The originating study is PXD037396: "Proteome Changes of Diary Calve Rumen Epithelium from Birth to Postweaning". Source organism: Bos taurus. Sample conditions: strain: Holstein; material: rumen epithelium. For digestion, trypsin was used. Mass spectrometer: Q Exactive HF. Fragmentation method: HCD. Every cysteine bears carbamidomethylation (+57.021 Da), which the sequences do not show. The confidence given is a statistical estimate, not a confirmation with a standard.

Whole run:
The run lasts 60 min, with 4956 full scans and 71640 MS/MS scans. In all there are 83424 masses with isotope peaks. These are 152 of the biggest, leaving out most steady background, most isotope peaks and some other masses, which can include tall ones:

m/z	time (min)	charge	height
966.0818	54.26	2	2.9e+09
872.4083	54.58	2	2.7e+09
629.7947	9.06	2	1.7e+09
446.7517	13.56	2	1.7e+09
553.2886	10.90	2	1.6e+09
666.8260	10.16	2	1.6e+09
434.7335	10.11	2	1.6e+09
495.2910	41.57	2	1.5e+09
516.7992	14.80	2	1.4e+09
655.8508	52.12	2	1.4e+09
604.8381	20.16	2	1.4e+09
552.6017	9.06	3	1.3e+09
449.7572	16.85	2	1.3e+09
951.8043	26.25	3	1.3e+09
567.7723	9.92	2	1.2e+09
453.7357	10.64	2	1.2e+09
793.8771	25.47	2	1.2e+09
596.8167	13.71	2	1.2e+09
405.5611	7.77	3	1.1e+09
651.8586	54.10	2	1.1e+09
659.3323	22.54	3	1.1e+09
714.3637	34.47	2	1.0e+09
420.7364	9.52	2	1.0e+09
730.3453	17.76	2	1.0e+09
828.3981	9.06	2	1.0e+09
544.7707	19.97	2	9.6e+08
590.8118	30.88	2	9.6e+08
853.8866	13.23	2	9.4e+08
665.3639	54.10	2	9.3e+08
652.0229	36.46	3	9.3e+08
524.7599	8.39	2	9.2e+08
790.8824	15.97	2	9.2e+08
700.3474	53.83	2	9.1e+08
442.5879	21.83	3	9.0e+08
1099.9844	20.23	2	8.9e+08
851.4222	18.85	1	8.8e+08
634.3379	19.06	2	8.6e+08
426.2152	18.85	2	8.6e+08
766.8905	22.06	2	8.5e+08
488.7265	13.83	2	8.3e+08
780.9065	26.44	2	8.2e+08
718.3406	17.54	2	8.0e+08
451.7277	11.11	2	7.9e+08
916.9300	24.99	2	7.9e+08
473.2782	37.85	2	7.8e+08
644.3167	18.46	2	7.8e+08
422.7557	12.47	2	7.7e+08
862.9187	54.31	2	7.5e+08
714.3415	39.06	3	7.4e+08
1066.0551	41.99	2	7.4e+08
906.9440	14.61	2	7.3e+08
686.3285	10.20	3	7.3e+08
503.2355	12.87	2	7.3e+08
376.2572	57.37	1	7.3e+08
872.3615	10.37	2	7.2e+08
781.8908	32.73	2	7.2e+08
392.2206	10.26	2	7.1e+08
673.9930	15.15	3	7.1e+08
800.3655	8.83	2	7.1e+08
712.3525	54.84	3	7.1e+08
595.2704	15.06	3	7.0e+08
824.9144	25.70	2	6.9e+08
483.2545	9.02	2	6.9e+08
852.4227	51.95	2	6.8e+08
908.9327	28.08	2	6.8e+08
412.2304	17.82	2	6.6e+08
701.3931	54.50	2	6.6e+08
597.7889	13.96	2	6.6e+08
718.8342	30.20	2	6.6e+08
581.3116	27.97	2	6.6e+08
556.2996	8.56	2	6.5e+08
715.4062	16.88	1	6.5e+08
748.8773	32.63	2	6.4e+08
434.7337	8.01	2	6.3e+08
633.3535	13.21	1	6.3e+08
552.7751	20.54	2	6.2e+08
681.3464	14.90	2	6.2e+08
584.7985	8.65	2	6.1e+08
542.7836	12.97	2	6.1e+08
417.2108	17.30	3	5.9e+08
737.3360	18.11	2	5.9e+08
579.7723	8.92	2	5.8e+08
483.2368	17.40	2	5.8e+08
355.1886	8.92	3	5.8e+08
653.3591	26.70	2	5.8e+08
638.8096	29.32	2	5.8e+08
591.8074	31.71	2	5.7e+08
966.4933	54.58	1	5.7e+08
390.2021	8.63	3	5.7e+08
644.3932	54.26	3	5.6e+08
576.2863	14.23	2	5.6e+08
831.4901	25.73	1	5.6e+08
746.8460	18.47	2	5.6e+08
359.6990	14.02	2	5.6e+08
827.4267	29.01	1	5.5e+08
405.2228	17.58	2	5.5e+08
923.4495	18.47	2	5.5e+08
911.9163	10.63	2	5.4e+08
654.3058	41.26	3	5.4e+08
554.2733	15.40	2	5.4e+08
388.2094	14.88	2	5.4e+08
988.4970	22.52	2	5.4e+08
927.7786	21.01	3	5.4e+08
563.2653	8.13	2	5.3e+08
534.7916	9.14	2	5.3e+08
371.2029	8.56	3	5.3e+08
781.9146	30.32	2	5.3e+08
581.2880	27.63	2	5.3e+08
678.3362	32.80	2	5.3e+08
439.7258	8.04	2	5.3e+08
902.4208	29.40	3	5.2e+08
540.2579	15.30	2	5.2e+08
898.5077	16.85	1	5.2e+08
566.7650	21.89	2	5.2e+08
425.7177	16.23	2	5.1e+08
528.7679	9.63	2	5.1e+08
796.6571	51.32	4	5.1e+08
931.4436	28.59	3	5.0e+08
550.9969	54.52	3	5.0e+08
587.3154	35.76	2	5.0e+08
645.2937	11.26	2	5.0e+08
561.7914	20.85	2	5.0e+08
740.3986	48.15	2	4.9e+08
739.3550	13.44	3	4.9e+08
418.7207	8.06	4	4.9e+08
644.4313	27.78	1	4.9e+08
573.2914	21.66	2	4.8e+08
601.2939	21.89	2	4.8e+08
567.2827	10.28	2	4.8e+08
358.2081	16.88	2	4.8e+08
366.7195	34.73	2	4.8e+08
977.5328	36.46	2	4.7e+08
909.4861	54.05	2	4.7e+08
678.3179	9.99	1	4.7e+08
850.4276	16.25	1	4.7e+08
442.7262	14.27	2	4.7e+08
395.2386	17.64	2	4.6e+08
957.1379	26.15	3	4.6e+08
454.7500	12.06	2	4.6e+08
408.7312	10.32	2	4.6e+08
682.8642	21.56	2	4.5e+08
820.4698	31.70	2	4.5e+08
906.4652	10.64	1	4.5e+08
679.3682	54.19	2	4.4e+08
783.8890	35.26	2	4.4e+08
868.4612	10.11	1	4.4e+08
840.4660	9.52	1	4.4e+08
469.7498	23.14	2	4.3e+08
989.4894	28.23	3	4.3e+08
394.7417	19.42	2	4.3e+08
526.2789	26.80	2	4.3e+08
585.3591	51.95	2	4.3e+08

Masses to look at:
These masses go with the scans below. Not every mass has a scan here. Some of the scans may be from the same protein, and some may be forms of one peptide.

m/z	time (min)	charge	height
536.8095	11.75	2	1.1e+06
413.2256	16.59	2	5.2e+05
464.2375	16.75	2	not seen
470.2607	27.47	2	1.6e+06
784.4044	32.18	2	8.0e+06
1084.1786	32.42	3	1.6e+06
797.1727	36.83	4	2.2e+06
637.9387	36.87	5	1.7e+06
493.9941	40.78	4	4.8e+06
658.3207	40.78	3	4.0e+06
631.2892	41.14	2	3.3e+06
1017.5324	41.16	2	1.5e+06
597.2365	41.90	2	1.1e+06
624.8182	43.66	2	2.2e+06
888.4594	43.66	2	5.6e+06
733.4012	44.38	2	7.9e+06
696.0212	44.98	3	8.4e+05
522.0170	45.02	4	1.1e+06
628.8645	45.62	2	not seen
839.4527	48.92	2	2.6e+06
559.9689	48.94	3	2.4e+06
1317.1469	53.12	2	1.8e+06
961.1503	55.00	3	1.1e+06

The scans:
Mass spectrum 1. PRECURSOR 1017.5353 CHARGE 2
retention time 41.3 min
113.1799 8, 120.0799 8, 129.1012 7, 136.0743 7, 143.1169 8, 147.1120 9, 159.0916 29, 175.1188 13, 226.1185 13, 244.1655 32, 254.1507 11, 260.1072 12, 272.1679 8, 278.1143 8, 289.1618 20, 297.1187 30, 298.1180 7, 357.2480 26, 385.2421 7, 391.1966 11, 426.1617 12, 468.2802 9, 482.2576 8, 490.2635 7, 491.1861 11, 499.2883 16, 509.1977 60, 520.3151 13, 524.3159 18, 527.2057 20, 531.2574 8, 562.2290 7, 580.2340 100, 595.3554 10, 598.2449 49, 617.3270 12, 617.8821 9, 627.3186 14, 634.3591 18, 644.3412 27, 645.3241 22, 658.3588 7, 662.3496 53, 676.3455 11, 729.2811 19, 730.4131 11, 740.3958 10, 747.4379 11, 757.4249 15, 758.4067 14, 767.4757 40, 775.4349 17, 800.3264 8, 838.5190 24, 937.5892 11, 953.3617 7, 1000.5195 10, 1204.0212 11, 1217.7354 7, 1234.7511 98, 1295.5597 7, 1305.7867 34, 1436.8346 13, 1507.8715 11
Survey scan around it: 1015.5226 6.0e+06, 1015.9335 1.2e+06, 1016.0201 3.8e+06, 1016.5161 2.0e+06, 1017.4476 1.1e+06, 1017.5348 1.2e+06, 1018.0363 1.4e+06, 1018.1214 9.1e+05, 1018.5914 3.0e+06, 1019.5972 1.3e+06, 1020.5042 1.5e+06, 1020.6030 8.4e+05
Candidate: [-17.0265]-QGQETAMAPSLVAPALNKPK
Probability: 99%
Other contenders: none close
From: Microtubule-associated protein RP/EB family member 1 (MAPRE1, Q3ZBD9)
Identified fragments:
m/z 580.23: b6-H2O
m/z 1234.75: y12
m/z 509.20: b5-H2O
m/z 598.24: b6
m/z 767.48: y7
m/z 1305.79: y13
m/z 244.17: y2
m/z 297.12: b3
m/z 838.52: y8
m/z 527.21: b5
m/z 729.28: b7
m/z 524.32: int PALNK
m/z 1436.83: y14
m/z 426.16: b4
m/z 937.59: y9
m/z 1507.87: y15
m/z 147.11: y1
m/z 617.88: y12^2
m/z 468.28: int PSLVA
m/z 800.33: b8
m/z 129.10: y1-H2O
m/z 1217.74: y12-NH3

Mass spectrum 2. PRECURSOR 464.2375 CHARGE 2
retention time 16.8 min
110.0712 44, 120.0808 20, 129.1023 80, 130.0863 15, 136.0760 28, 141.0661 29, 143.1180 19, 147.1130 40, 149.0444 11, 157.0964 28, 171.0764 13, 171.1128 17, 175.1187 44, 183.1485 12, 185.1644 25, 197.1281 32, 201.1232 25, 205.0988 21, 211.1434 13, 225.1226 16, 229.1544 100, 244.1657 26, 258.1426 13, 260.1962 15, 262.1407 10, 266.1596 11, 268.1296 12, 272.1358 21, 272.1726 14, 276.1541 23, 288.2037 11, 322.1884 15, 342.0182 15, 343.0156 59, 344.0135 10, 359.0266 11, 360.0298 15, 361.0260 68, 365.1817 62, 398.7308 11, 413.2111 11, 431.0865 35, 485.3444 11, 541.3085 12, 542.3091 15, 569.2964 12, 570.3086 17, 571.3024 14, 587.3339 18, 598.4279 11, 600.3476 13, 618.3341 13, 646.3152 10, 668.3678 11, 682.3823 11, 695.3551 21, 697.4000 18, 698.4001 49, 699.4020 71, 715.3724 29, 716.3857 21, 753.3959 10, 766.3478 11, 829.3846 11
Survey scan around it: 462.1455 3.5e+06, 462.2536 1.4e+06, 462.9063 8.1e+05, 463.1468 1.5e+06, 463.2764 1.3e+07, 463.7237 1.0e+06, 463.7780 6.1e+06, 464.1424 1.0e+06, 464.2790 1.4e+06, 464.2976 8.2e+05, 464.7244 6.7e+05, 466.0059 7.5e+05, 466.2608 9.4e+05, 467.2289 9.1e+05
Candidate: unknown

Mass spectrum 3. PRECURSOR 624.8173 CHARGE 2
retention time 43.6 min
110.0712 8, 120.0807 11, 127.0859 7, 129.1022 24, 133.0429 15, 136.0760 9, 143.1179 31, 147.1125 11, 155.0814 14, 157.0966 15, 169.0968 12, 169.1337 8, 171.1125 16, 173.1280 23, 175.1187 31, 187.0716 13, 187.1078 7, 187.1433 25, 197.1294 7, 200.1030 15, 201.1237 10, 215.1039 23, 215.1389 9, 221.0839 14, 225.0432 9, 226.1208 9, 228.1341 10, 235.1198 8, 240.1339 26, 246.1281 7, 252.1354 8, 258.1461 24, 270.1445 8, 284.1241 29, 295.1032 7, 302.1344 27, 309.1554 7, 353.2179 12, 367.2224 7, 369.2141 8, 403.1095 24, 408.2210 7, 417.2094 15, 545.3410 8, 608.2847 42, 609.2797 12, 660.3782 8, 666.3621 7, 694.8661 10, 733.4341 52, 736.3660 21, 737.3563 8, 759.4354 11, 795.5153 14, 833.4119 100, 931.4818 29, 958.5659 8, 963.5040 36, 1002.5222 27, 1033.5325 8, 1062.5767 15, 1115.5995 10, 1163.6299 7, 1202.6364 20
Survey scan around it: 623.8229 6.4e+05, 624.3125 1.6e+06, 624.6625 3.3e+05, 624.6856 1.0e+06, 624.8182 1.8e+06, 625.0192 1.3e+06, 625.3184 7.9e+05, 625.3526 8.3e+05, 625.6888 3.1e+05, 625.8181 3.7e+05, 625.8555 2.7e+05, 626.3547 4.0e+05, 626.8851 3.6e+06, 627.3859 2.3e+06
Candidate: VDSIPGLEFDR picked at isotope +1
Probability: 75%
Other contenders: none close
Identified fragments:
m/z 833.41: y7
m/z 175.12: y1
m/z 284.12: b3-H2O
m/z 302.13: b3
m/z 215.10: b2
m/z 736.37: y6
m/z 417.21: y7^2
m/z 120.08: immonium F
m/z 1033.53: y9
m/z 187.11: a2

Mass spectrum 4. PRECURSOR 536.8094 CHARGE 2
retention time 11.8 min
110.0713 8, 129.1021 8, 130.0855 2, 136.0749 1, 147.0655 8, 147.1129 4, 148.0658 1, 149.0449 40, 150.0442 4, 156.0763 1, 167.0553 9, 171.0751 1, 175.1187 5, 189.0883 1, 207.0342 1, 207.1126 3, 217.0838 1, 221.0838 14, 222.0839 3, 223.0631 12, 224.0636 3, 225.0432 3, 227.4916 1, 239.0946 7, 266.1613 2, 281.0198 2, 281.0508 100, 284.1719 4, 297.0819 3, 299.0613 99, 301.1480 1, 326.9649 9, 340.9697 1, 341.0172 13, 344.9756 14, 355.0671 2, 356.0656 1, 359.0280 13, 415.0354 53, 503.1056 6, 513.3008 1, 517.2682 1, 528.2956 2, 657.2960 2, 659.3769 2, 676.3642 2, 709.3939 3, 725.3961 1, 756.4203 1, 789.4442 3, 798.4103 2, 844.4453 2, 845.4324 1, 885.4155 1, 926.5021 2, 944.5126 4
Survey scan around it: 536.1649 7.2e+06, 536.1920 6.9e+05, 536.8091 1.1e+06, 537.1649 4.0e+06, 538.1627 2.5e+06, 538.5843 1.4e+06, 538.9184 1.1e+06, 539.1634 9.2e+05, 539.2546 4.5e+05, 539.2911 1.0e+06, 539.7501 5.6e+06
Candidate: KGDIVYIHK
Probability: 90%
Other contenders: none close
From: Vinexin (SORBS3, A0A3Q1M0U3)
Identified fragments:
m/z 129.10: y1-H2O
m/z 110.07: immonium H
m/z 147.11: y1
m/z 944.51: y8
m/z 284.17: y2
m/z 789.44: b7
m/z 266.16: y2-H2O
m/z 659.38: y5
m/z 676.36: b6
m/z 130.09: y1-NH3
m/z 528.30: prec-NH3^2
m/z 926.50: b8
m/z 301.15: b3
m/z 136.07: immonium Y
m/z 513.30: b5

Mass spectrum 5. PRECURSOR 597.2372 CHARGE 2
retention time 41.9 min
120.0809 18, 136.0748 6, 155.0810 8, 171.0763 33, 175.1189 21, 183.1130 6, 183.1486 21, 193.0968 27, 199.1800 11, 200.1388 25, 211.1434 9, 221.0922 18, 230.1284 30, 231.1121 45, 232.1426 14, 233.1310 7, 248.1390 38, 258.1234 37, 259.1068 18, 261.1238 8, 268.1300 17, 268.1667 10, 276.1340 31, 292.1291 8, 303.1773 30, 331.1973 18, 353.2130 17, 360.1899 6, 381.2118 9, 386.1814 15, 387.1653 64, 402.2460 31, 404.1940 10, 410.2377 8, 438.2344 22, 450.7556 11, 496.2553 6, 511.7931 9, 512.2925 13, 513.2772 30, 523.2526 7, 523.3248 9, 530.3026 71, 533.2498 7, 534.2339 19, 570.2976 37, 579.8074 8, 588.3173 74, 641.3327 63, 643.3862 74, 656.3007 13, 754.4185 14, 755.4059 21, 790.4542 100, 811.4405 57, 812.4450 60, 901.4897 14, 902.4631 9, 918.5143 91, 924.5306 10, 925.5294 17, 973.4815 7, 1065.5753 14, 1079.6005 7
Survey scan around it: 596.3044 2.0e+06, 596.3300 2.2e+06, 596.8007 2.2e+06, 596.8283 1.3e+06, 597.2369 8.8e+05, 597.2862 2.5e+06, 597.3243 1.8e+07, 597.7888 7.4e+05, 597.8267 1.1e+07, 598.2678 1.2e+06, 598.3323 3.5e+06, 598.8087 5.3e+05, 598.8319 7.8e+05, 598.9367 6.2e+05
Candidate: none found
Some peaks fit a peptide that may have been co-isolated: QFQFIQVAGR, charge 2, m/z 597.32; its peaks: y1 175.12, y2 232.14, b2 276.13, y3 303.18, y4 402.25, b3 404.19, y5 530.30, y6 643.39, y7 790.45, y8 918.51

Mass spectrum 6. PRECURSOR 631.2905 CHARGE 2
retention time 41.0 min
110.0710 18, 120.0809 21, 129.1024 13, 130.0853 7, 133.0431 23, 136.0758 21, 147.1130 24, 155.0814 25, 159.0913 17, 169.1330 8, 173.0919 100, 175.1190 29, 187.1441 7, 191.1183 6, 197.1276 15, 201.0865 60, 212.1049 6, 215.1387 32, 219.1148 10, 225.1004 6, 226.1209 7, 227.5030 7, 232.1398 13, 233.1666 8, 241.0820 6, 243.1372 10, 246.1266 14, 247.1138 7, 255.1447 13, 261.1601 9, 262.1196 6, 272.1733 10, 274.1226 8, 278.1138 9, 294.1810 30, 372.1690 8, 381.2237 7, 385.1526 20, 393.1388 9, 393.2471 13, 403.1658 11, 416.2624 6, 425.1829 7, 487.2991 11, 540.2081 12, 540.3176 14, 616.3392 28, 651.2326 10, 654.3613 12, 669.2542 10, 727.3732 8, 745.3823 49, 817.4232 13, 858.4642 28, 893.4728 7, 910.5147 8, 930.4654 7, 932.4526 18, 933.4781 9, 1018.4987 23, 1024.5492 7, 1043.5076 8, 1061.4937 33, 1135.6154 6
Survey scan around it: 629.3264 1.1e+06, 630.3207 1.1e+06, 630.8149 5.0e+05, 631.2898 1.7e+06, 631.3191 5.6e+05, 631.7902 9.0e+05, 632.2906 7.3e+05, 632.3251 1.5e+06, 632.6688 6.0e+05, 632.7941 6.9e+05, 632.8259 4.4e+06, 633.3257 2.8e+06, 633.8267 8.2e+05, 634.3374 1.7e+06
Candidate: AEEDYNFVFK
Probability: 99%
Other contenders: none close
From: Ras-related protein Rab-25 (RAB25, Q58DW6)
Identified fragments:
m/z 173.09: a2
m/z 201.09: b2
m/z 1061.49: y8
m/z 294.18: y2
m/z 147.11: y1
m/z 120.08: immonium F
m/z 136.08: immonium Y
m/z 932.45: y7
m/z 540.32: y4
m/z 817.42: y6
m/z 129.10: y1-H2O
m/z 393.25: y3
m/z 540.21: int DYNF
m/z 654.36: y5
m/z 393.14: int DYN
m/z 130.09: y1-NH3
m/z 425.18: int YNF
Likely interfering peptide: ELCLEEALQR, charge 2, m/z 630.82; its peaks: y1 175.12, b3 403.17, y3 416.26, y4 487.30, y5 616.34, y6 745.38, y7 858.46, y8 1018.50

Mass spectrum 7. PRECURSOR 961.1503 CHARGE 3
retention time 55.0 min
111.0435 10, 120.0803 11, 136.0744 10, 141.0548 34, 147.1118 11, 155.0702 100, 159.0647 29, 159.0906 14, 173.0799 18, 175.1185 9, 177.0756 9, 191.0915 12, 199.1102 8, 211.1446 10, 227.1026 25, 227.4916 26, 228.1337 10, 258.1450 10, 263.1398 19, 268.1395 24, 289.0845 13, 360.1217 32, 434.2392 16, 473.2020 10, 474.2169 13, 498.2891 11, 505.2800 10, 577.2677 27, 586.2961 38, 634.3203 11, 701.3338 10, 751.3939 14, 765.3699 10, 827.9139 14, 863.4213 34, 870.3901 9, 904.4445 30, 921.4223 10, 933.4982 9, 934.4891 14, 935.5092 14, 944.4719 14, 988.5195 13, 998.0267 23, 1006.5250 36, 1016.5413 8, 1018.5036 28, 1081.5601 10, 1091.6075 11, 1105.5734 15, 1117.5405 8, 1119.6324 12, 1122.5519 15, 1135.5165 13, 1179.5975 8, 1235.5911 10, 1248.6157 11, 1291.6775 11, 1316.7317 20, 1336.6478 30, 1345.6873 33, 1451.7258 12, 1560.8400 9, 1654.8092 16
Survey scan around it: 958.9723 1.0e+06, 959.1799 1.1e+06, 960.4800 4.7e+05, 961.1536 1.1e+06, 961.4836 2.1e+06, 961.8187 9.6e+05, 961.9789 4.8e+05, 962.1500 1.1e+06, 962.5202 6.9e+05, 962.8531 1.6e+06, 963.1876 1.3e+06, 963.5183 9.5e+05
Candidate: SVTDAPESTPPAPAPTSGIVGALMEVMQK
Probability: 90%
Other contenders: none close
From: Actin nucleation-promoting factor WASL (WASL, Q95107)
Identified fragments:
m/z 1006.53: y9
m/z 1345.69: y13-NH3
m/z 1105.57: y10
m/z 474.22: b5
m/z 988.52: y20-H2O^2
m/z 1135.52: b12-H2O
m/z 634.32: y5
m/z 147.11: y1
m/z 258.15: y2-NH3
m/z 765.37: y6
m/z 505.28: y4
m/z 870.39: b9-H2O
m/z 1560.84: y15

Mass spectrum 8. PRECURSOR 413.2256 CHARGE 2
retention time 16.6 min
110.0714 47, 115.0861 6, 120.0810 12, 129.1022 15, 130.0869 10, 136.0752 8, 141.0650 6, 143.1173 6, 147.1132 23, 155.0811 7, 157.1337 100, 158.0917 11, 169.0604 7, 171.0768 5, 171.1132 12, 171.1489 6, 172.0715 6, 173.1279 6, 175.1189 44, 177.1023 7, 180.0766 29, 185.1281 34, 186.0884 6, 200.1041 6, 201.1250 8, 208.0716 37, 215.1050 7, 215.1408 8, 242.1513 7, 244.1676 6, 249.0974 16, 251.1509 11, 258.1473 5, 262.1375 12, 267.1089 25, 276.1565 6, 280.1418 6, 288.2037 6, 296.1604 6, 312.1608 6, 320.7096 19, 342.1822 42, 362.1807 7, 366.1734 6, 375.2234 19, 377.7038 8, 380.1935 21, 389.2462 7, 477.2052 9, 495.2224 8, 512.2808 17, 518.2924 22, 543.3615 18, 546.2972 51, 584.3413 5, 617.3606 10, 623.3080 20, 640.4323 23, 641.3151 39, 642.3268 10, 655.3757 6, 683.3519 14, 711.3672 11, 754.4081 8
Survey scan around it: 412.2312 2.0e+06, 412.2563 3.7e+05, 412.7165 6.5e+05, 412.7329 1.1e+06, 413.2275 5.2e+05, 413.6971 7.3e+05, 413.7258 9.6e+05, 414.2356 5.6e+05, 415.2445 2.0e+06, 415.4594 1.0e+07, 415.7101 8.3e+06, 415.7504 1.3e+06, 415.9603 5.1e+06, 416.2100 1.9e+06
Candidate: AIEHLDK
Probability: 98%
Other contenders: none close
From: T-complex protein 1 subunit epsilon (CCT5, F1MWD3)
Identified fragments:
m/z 157.13: a2
m/z 546.30: b5-H2O
m/z 110.07: immonium H
m/z 641.32: y5
m/z 185.13: b2
m/z 267.11: int EH
m/z 147.11: y1
m/z 380.19: int IEH
m/z 623.31: y5-H2O
m/z 375.22: y3
m/z 512.28: y4
m/z 249.10: int EH-H2O
m/z 129.10: y1-H2O
m/z 262.14: y2
m/z 251.15: int HL
m/z 130.09: y1-NH3
m/z 377.70: y6^2
m/z 754.41: y6
m/z 495.22: int EHLD
m/z 362.18: int IEH-H2O
m/z 296.16: b3-H2O
m/z 366.17: int HLD
m/z 312.16: y5-H2O^2

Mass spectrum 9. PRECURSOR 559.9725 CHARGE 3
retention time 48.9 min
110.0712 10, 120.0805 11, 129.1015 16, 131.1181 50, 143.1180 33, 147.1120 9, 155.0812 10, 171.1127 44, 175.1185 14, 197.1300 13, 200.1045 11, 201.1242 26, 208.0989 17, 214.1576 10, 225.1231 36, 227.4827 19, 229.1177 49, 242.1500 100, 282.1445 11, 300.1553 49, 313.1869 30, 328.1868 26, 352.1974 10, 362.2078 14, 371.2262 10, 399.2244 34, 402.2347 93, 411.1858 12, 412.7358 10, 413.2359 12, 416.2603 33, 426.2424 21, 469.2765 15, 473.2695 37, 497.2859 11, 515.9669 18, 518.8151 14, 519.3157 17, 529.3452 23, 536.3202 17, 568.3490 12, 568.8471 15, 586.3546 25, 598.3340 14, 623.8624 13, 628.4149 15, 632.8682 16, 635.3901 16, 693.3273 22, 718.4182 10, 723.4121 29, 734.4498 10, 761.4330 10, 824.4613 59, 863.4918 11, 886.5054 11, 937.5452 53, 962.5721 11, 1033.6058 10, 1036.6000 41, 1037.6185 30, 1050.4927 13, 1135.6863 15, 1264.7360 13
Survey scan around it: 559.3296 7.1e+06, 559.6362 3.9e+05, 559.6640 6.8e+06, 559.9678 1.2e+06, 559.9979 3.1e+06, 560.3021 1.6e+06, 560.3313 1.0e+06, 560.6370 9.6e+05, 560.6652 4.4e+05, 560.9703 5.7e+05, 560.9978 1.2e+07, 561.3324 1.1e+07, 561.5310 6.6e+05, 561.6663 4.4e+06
Candidate: AHAVEGQVEEVLGALR
Probability: 90%
Other contenders: none close
From: Laminin subunit beta 3 (LAMB3, F1MMK1)
Identified fragments:
m/z 416.26: y4
m/z 529.35: y5
m/z 693.33: b7
m/z 628.41: y6
m/z 175.12: y1
m/z 1050.49: b10
m/z 886.51: y8
m/z 110.07: immonium H
Likely interfering peptide: LQAVEVVITHLAPGTK, charge 3, m/z 559.33; its peaks: y1 147.11, b2 242.15, b3 313.19, y4 402.23, y5 473.27, y6 586.35, y7 723.41, y8 824.46, y9 937.55, y11 1135.69

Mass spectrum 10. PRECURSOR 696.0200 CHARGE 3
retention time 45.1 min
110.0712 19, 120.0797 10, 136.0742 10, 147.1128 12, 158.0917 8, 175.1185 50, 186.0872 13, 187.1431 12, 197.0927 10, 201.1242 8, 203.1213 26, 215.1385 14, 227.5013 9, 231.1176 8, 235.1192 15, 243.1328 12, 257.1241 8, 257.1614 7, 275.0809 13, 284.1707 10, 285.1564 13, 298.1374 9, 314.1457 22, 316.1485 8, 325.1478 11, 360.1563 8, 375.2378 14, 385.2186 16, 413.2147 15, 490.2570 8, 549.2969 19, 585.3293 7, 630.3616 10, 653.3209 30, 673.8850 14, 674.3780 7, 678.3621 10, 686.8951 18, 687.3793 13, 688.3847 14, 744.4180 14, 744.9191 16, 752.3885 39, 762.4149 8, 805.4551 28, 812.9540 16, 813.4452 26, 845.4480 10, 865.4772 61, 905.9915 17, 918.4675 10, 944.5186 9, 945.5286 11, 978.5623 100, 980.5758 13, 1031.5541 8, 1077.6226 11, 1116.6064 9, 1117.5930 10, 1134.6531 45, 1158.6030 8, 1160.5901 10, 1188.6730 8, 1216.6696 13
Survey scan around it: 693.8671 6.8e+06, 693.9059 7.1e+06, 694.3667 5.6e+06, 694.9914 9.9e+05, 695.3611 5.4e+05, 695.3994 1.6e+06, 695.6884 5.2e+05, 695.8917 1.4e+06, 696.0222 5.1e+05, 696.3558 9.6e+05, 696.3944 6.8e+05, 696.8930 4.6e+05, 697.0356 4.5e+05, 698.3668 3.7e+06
Candidate: NCWHLDAATRPSFLQLR picked at isotope +1
Probability: 90%
Other contenders: none close
From: Tyrosine-protein kinase CSK (CSK, Q0VBZ0)
Identified fragments:
m/z 175.12: y1
m/z 110.07: immonium H
m/z 905.99: y15^2
m/z 812.95: y14^2
m/z 744.92: y13^2 M+1
m/z 744.42: y13^2
m/z 275.08: b2
m/z 630.36: y11^2
m/z 120.08: immonium F
m/z 158.09: y1-NH3
m/z 1188.67: y10

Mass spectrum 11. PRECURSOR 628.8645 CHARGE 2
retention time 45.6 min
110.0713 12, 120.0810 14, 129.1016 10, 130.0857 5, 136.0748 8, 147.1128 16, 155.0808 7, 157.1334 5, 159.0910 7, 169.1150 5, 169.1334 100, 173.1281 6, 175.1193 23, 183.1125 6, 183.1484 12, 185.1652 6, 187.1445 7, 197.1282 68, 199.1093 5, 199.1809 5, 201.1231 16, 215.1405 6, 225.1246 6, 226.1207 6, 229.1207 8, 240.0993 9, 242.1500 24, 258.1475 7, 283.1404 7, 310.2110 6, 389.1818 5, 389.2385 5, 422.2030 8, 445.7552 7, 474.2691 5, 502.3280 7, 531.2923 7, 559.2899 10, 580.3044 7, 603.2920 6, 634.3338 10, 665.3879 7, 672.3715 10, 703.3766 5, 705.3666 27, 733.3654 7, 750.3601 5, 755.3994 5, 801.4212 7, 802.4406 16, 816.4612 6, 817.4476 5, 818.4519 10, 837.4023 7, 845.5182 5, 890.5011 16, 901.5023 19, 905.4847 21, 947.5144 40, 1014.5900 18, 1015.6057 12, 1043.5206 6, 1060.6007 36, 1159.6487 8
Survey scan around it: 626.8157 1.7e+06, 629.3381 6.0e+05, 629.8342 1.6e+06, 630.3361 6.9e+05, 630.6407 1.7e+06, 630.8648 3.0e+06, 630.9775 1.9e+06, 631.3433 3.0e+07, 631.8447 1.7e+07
Candidate: PVIGPQYLLEK
Probability: 99%
Other contenders: none close
From: Zeta-crystallin (CRYZ, O97764)
Identified fragments:
m/z 169.13: a2
m/z 197.13: b2
m/z 947.51: y8
m/z 1060.60: y9
m/z 147.11: y1
m/z 890.50: y7
m/z 129.10: y1-H2O
m/z 136.07: immonium Y
m/z 445.76: y7^2
m/z 258.15: y2-H2O
m/z 155.08: int GP
m/z 502.33: y4
m/z 665.39: y5
m/z 283.14: int GPQ
m/z 226.12: int PQ
m/z 310.21: b3
m/z 474.27: y8^2
m/z 755.40: b7
m/z 389.24: y3
m/z 389.18: int PQY
m/z 130.09: y1-NH3

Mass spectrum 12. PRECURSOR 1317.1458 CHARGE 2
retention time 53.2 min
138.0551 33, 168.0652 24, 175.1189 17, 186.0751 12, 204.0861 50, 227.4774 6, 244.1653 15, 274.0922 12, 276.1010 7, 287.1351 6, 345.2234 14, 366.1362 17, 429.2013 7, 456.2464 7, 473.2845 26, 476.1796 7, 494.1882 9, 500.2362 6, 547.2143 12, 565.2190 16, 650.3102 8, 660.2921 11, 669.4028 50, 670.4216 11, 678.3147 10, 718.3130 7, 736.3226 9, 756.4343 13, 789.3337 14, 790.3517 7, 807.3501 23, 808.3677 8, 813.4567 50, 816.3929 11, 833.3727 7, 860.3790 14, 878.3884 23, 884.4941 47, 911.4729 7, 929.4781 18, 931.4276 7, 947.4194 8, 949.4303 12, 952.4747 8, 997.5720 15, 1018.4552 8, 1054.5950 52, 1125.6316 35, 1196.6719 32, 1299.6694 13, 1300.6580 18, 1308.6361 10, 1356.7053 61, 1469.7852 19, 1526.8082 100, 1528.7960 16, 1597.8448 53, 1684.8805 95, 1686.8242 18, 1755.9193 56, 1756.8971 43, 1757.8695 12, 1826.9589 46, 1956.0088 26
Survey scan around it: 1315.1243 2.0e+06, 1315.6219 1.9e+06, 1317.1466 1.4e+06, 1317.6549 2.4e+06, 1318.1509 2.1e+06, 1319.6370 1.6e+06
Candidate: AAGSYDLEAASAGLCAAGLAGSPVGAGLR
Probability: 99%
Other contenders: none close
From: Serpin family B member 13 (SERPINB13, E1BIP8)
Identified fragments:
m/z 1526.81: y17
m/z 1684.88: y19
m/z 1356.71: y15
m/z 1755.92: y20
m/z 1597.84: y18
m/z 1054.60: y12
m/z 669.40: y7
m/z 813.46: y9
m/z 884.49: y10
m/z 1826.96: y21
m/z 1125.63: y13
m/z 1196.67: y14
m/z 1956.01: y22
m/z 473.28: y5
m/z 807.35: b8
m/z 878.39: b9
m/z 1469.79: y16
m/z 175.12: y1
m/z 565.22: b6
m/z 997.57: y11
m/z 860.38: b9-H2O
m/z 345.22: y3
m/z 789.33: b8-H2O
m/z 756.43: y8
m/z 949.43: b10
m/z 547.21: b6-H2O
m/z 660.29: b7-H2O
m/z 1308.64: prec-NH3^2
m/z 678.31: b7
m/z 1018.46: b11-H2O
m/z 650.31: a7
m/z 287.14: b4

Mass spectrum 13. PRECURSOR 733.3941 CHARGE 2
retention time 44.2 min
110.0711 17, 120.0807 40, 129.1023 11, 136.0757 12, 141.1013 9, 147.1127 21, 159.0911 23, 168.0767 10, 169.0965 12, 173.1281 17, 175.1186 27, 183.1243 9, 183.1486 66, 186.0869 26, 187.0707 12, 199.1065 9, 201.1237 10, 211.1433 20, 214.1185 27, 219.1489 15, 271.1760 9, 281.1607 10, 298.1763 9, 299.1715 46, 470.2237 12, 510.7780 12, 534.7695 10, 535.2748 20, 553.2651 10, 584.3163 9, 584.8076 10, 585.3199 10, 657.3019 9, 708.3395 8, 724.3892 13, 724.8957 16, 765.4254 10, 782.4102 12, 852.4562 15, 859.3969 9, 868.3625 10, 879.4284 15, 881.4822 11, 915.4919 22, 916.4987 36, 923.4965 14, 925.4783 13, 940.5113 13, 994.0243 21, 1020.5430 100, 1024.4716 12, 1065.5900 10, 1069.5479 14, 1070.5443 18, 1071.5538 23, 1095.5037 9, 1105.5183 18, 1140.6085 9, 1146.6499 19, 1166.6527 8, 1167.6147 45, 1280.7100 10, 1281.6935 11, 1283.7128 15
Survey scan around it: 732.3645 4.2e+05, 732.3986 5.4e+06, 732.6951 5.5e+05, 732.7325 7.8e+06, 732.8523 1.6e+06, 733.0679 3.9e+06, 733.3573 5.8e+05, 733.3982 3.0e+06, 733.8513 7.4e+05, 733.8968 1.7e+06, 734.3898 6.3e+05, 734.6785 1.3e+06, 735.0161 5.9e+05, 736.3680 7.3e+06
Candidate: QGIFPASYVQVTR
Probability: 99%
Other contenders: none close
From: Vinexin (SORBS3, A0A3Q1M0U3)
Identified fragments:
m/z 1020.54: y9
m/z 299.17: b3
m/z 1167.61: y10
m/z 120.08: immonium F
m/z 175.12: y1
m/z 186.09: b2
m/z 724.90: prec-H2O^2 M+1
m/z 852.46: y7
m/z 923.50: y8
m/z 724.39: prec-H2O^2
m/z 510.78: y9^2
m/z 136.08: immonium Y
m/z 168.08: b2-H2O
m/z 1280.71: y11
m/z 281.16: b3-H2O
m/z 765.43: y6
m/z 271.18: a3
m/z 584.32: y10^2
Likely interfering peptide: GELTALVHQLQEK, charge 2, m/z 733.40; its peaks: y1 147.11, b2 187.07, b6 585.32, y6 782.41, y7 881.48, y10 1166.65

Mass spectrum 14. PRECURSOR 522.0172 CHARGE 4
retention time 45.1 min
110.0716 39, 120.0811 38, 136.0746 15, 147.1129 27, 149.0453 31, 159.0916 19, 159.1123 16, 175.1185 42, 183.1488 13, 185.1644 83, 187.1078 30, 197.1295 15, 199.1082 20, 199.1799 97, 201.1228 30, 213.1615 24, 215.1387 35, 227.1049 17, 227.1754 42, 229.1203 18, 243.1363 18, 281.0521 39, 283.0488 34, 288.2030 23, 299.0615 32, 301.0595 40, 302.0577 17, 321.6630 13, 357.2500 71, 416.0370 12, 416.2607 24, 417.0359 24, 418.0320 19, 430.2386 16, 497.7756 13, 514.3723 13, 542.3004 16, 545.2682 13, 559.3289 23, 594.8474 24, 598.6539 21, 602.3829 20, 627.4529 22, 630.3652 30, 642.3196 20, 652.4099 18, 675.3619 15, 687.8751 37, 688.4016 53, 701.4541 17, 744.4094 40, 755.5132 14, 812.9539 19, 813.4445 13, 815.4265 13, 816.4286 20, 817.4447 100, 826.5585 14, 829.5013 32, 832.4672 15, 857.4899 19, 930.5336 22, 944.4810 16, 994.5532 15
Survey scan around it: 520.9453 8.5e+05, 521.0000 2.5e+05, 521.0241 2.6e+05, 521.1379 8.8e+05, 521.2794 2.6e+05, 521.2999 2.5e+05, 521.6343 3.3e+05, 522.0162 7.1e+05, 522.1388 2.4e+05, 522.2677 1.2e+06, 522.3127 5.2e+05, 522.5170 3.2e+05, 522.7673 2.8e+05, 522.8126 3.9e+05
Candidate: NCWHLDAATRPSFLQLR
Probability: 99%
Other contenders: none close
From: Tyrosine-protein kinase CSK (CSK, Q0VBZ0)
Identified fragments:
m/z 175.12: y1
m/z 744.41: y13^2
m/z 110.07: immonium H
m/z 120.08: immonium F
m/z 687.88: y12^2
m/z 630.37: y11^2
m/z 594.85: y10^2
m/z 416.26: y3
m/z 559.33: y9^2
m/z 288.20: y2
m/z 159.09: immonium W
m/z 812.95: y14^2
m/z 542.30: y14^3

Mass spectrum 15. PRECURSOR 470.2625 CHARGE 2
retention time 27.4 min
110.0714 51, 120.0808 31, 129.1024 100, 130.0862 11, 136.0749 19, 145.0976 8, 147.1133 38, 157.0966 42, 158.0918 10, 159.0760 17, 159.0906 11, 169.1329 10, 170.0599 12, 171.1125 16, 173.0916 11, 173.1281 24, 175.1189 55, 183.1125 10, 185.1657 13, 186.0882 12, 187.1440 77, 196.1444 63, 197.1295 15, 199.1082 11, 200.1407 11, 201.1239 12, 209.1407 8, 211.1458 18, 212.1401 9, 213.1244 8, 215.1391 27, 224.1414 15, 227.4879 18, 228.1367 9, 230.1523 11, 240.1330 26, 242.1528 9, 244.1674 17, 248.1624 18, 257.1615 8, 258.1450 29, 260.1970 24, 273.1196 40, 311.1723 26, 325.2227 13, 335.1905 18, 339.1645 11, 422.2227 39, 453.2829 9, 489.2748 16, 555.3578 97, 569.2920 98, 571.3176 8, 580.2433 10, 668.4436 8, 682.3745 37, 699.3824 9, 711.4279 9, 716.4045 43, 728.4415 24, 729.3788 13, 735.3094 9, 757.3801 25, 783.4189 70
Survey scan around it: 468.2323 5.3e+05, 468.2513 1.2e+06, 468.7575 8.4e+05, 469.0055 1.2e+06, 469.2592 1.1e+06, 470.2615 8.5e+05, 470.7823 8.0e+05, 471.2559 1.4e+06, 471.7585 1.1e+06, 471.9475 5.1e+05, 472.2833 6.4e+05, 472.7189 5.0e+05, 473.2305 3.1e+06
Candidate: GVTLFSSTK
Probability: 99%
Other contenders: none close
From: Zeta-crystallin (CRYZ, O97764)
Identified fragments:
m/z 129.10: a2
m/z 569.29: y5
m/z 783.42: y7
m/z 157.10: b2
m/z 422.22: y4
m/z 147.11: y1
m/z 682.37: y6
m/z 120.08: immonium F
m/z 258.15: b3
m/z 240.13: b3-H2O
m/z 248.16: y2
m/z 335.19: y3
m/z 130.09: y1-NH3
m/z 230.15: a3

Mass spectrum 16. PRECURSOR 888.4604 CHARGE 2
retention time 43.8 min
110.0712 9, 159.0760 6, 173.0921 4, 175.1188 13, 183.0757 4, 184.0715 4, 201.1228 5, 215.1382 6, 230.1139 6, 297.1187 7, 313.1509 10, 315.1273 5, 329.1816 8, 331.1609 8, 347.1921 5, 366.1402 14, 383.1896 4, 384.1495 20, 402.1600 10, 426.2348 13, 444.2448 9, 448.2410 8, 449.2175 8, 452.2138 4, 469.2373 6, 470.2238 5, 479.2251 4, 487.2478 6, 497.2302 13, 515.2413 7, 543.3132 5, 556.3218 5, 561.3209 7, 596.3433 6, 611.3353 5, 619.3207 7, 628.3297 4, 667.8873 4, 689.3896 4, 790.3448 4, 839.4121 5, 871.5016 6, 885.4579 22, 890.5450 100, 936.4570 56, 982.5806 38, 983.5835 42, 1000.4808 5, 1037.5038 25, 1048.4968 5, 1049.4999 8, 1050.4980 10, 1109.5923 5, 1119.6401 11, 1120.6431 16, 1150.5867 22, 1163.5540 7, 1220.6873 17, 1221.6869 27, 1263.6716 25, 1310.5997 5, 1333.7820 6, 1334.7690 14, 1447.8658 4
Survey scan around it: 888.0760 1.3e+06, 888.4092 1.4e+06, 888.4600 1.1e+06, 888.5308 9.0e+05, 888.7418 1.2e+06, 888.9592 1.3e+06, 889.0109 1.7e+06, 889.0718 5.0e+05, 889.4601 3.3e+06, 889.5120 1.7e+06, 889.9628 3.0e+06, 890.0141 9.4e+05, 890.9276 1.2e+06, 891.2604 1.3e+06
Candidate: unknown

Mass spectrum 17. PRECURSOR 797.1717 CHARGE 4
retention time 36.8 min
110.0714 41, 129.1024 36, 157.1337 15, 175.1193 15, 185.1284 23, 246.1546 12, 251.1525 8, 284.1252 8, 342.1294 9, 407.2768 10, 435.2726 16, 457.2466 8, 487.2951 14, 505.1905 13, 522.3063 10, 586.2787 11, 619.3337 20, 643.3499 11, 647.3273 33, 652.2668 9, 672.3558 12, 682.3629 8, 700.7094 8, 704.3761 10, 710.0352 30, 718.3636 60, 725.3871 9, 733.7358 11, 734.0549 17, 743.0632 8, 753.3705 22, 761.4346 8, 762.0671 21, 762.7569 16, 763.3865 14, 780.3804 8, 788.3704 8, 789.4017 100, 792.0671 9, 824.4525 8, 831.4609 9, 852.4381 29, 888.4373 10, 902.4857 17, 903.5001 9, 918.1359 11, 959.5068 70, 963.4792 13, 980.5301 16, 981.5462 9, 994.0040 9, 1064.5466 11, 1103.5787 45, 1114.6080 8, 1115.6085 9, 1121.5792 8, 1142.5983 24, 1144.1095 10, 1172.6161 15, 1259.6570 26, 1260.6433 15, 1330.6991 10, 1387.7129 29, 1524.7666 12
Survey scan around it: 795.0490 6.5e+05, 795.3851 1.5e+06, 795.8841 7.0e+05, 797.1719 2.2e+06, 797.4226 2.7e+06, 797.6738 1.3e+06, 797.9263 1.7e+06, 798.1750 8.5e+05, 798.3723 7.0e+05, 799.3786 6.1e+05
Candidate: ALLHSACVKPGESVLVHGASGGVGIAACQIAR
Probability: 99%
Other contenders: none close
From: Zeta-crystallin (CRYZ, O97764)
Identified fragments:
m/z 789.40: y7
m/z 959.51: y9
m/z 718.36: y6
m/z 1103.58: y23^2
m/z 110.07: immonium H
m/z 647.33: y5
m/z 710.04: b22^3
m/z 1387.71: y15
m/z 852.44: b8
m/z 1259.66: y13
m/z 1142.60: b24^2
m/z 185.13: b2
m/z 753.37: b7
m/z 762.07: b24^3
m/z 619.33: b18^3
m/z 902.49: y8
m/z 980.53: b9
m/z 435.27: b4
m/z 157.13: a2
m/z 175.12: y1
m/z 1172.62: y12
m/z 487.30: y4
m/z 963.48: y29^3
m/z 1524.77: y16
m/z 246.15: y2
m/z 1064.55: b22^2
m/z 407.28: a4
m/z 1330.70: y14
m/z 522.31: b5
m/z 1115.61: y11
m/z 725.39: b14^2
m/z 831.46: b16^2
m/z 743.06: b23^3
m/z 284.13: int PGE
m/z 251.15: int LH

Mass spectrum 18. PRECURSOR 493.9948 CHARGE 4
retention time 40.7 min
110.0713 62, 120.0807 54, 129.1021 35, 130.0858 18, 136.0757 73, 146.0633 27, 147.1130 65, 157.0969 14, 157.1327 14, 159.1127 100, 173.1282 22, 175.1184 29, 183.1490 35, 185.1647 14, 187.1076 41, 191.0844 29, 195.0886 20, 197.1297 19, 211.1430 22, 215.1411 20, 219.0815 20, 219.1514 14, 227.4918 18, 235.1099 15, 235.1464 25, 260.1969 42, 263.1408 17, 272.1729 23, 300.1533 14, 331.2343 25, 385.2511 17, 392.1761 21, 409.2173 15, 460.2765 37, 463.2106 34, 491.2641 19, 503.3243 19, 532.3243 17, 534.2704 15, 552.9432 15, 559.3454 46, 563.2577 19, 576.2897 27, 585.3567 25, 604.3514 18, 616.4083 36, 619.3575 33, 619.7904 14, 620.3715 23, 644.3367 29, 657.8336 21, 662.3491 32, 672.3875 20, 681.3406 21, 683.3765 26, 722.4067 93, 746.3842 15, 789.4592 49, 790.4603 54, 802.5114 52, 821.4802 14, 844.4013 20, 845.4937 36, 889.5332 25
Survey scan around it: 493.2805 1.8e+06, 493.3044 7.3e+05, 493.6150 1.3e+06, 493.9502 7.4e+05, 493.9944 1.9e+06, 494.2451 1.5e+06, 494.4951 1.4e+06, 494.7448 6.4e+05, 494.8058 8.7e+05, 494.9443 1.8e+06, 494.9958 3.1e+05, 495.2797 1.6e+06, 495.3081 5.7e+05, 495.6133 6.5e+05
Candidate: MSVFGHSMGGHGALICALK
Probability: 90%
Other contenders: none close
From: S-formylglutathione hydrolase (ESD, Q08E20)
Identified fragments:
m/z 147.11: y1
m/z 110.07: immonium H
m/z 120.08: immonium F
m/z 260.20: y2
m/z 845.49: y8
m/z 129.10: y1-H2O
m/z 191.08: a2
m/z 331.23: y3
m/z 657.83: y13^2
m/z 219.08: b2
m/z 491.26: y4
m/z 604.35: y5
m/z 130.09: y1-NH3
Likely interfering peptide: LPNNHIGISFIPR, charge 3, m/z 493.28; its peaks: y1 175.12, b2 211.14, y2 272.17, y4 532.32, b5 576.29, y5 619.36, y7 789.46

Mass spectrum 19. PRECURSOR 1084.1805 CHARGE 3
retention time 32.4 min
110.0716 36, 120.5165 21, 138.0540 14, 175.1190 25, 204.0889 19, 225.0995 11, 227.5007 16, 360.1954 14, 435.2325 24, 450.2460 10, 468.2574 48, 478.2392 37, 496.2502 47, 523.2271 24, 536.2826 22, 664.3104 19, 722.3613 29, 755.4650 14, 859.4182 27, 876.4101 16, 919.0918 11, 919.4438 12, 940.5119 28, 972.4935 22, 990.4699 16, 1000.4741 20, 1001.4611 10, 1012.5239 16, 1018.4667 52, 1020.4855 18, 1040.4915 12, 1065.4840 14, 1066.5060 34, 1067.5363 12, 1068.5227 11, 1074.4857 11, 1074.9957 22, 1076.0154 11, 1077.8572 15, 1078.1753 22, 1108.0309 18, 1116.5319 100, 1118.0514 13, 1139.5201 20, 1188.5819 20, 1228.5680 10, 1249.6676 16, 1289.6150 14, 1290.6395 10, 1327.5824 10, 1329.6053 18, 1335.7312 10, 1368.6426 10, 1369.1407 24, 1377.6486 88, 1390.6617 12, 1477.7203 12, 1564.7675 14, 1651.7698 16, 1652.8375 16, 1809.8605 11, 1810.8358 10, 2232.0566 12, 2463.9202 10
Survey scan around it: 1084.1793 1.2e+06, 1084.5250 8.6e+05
Candidate: SALSHPGGSSHPPDLGTSSSTTSEIHWTPYR picked at isotope +1
Probability: 99%
Other contenders: none close
From: Vinexin (SORBS3, A0A3Q1M0U3)
Identified fragments:
m/z 1116.53: y20^2
m/z 1377.65: y26^2
m/z 1018.47: b11
m/z 468.26: a5
m/z 496.25: b5
m/z 478.24: b5-H2O
m/z 110.07: immonium H
m/z 722.36: y5
m/z 859.42: y6
m/z 175.12: y1
m/z 1369.14: y26-NH3^2
m/z 435.23: y3
m/z 523.23: int PGGSSH
m/z 1078.18: prec-NH3^3
m/z 536.28: y4
m/z 1075.00: b23^2
m/z 972.49: y7
m/z 1000.47: b11-H2O
m/z 1188.58: y9
m/z 1139.52: b24^2
m/z 664.31: b14^2
m/z 1108.03: y20-NH3^2
m/z 990.47: a11
m/z 1651.77: y14
m/z 1077.86: prec-H2O^3
m/z 1289.62: y10
m/z 1564.77: y13
m/z 2232.06: y20
m/z 1390.66: y11
m/z 1477.72: y12
m/z 1809.86: y16
m/z 225.10: int SH
m/z 1228.57: y22^2
m/z 1368.64: y26-H2O^2
m/z 1327.58: b14

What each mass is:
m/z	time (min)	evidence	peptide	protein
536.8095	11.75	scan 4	KGDIVYIHK	SORBS3
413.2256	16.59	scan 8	AIEHLDK	CCT5
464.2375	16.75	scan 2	unknown	-
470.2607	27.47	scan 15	GVTLFSSTK	CRYZ
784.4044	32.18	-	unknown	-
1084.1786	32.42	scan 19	SALSHPGGSSHPPDLGTSSSTTSEIHWTPYR picked at isotope +1	SORBS3
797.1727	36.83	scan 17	ALLHSACVKPGESVLVHGASGGVGIAACQIAR	CRYZ
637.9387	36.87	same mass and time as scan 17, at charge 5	ALLHSACVKPGESVLVHGASGGVGIAACQIAR	CRYZ
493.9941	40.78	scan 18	MSVFGHSMGGHGALICALK	ESD
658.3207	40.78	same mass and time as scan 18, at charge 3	MSVFGHSMGGHGALICALK	ESD
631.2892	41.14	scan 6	AEEDYNFVFK	RAB25
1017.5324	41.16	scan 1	[-17.0265]-QGQETAMAPSLVAPALNKPK	MAPRE1
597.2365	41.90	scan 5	unknown	-
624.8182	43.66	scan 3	VDSIPGLEFDR picked at isotope +1 (uncertain)	-
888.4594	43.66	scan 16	unknown	-
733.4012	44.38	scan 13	QGIFPASYVQVTR	SORBS3
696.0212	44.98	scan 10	NCWHLDAATRPSFLQLR picked at isotope +1	CSK
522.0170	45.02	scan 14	NCWHLDAATRPSFLQLR	CSK
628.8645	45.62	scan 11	PVIGPQYLLEK	CRYZ
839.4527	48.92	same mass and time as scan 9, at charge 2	AHAVEGQVEEVLGALR	LAMB3
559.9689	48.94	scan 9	AHAVEGQVEEVLGALR	LAMB3
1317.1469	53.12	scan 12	AAGSYDLEAASAGLCAAGLAGSPVGAGLR	SERPINB13
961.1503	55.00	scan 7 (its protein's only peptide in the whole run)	SVTDAPESTPPAPAPTSGIVGALMEVMQK	WASL (rests on one peptide)

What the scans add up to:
- Scans 4, 13 and 19: 3 peptides of Vinexin (SORBS3, A0A3Q1M0U3). These scans cover residues 442-450, 541-553 and 626-656 of its 866 residues.
- Scans 11, 15 and 17: 3 peptides of Zeta-crystallin (CRYZ, O97764). These scans cover residues 139-170, 268-276 and 297-307 of its 330 residues.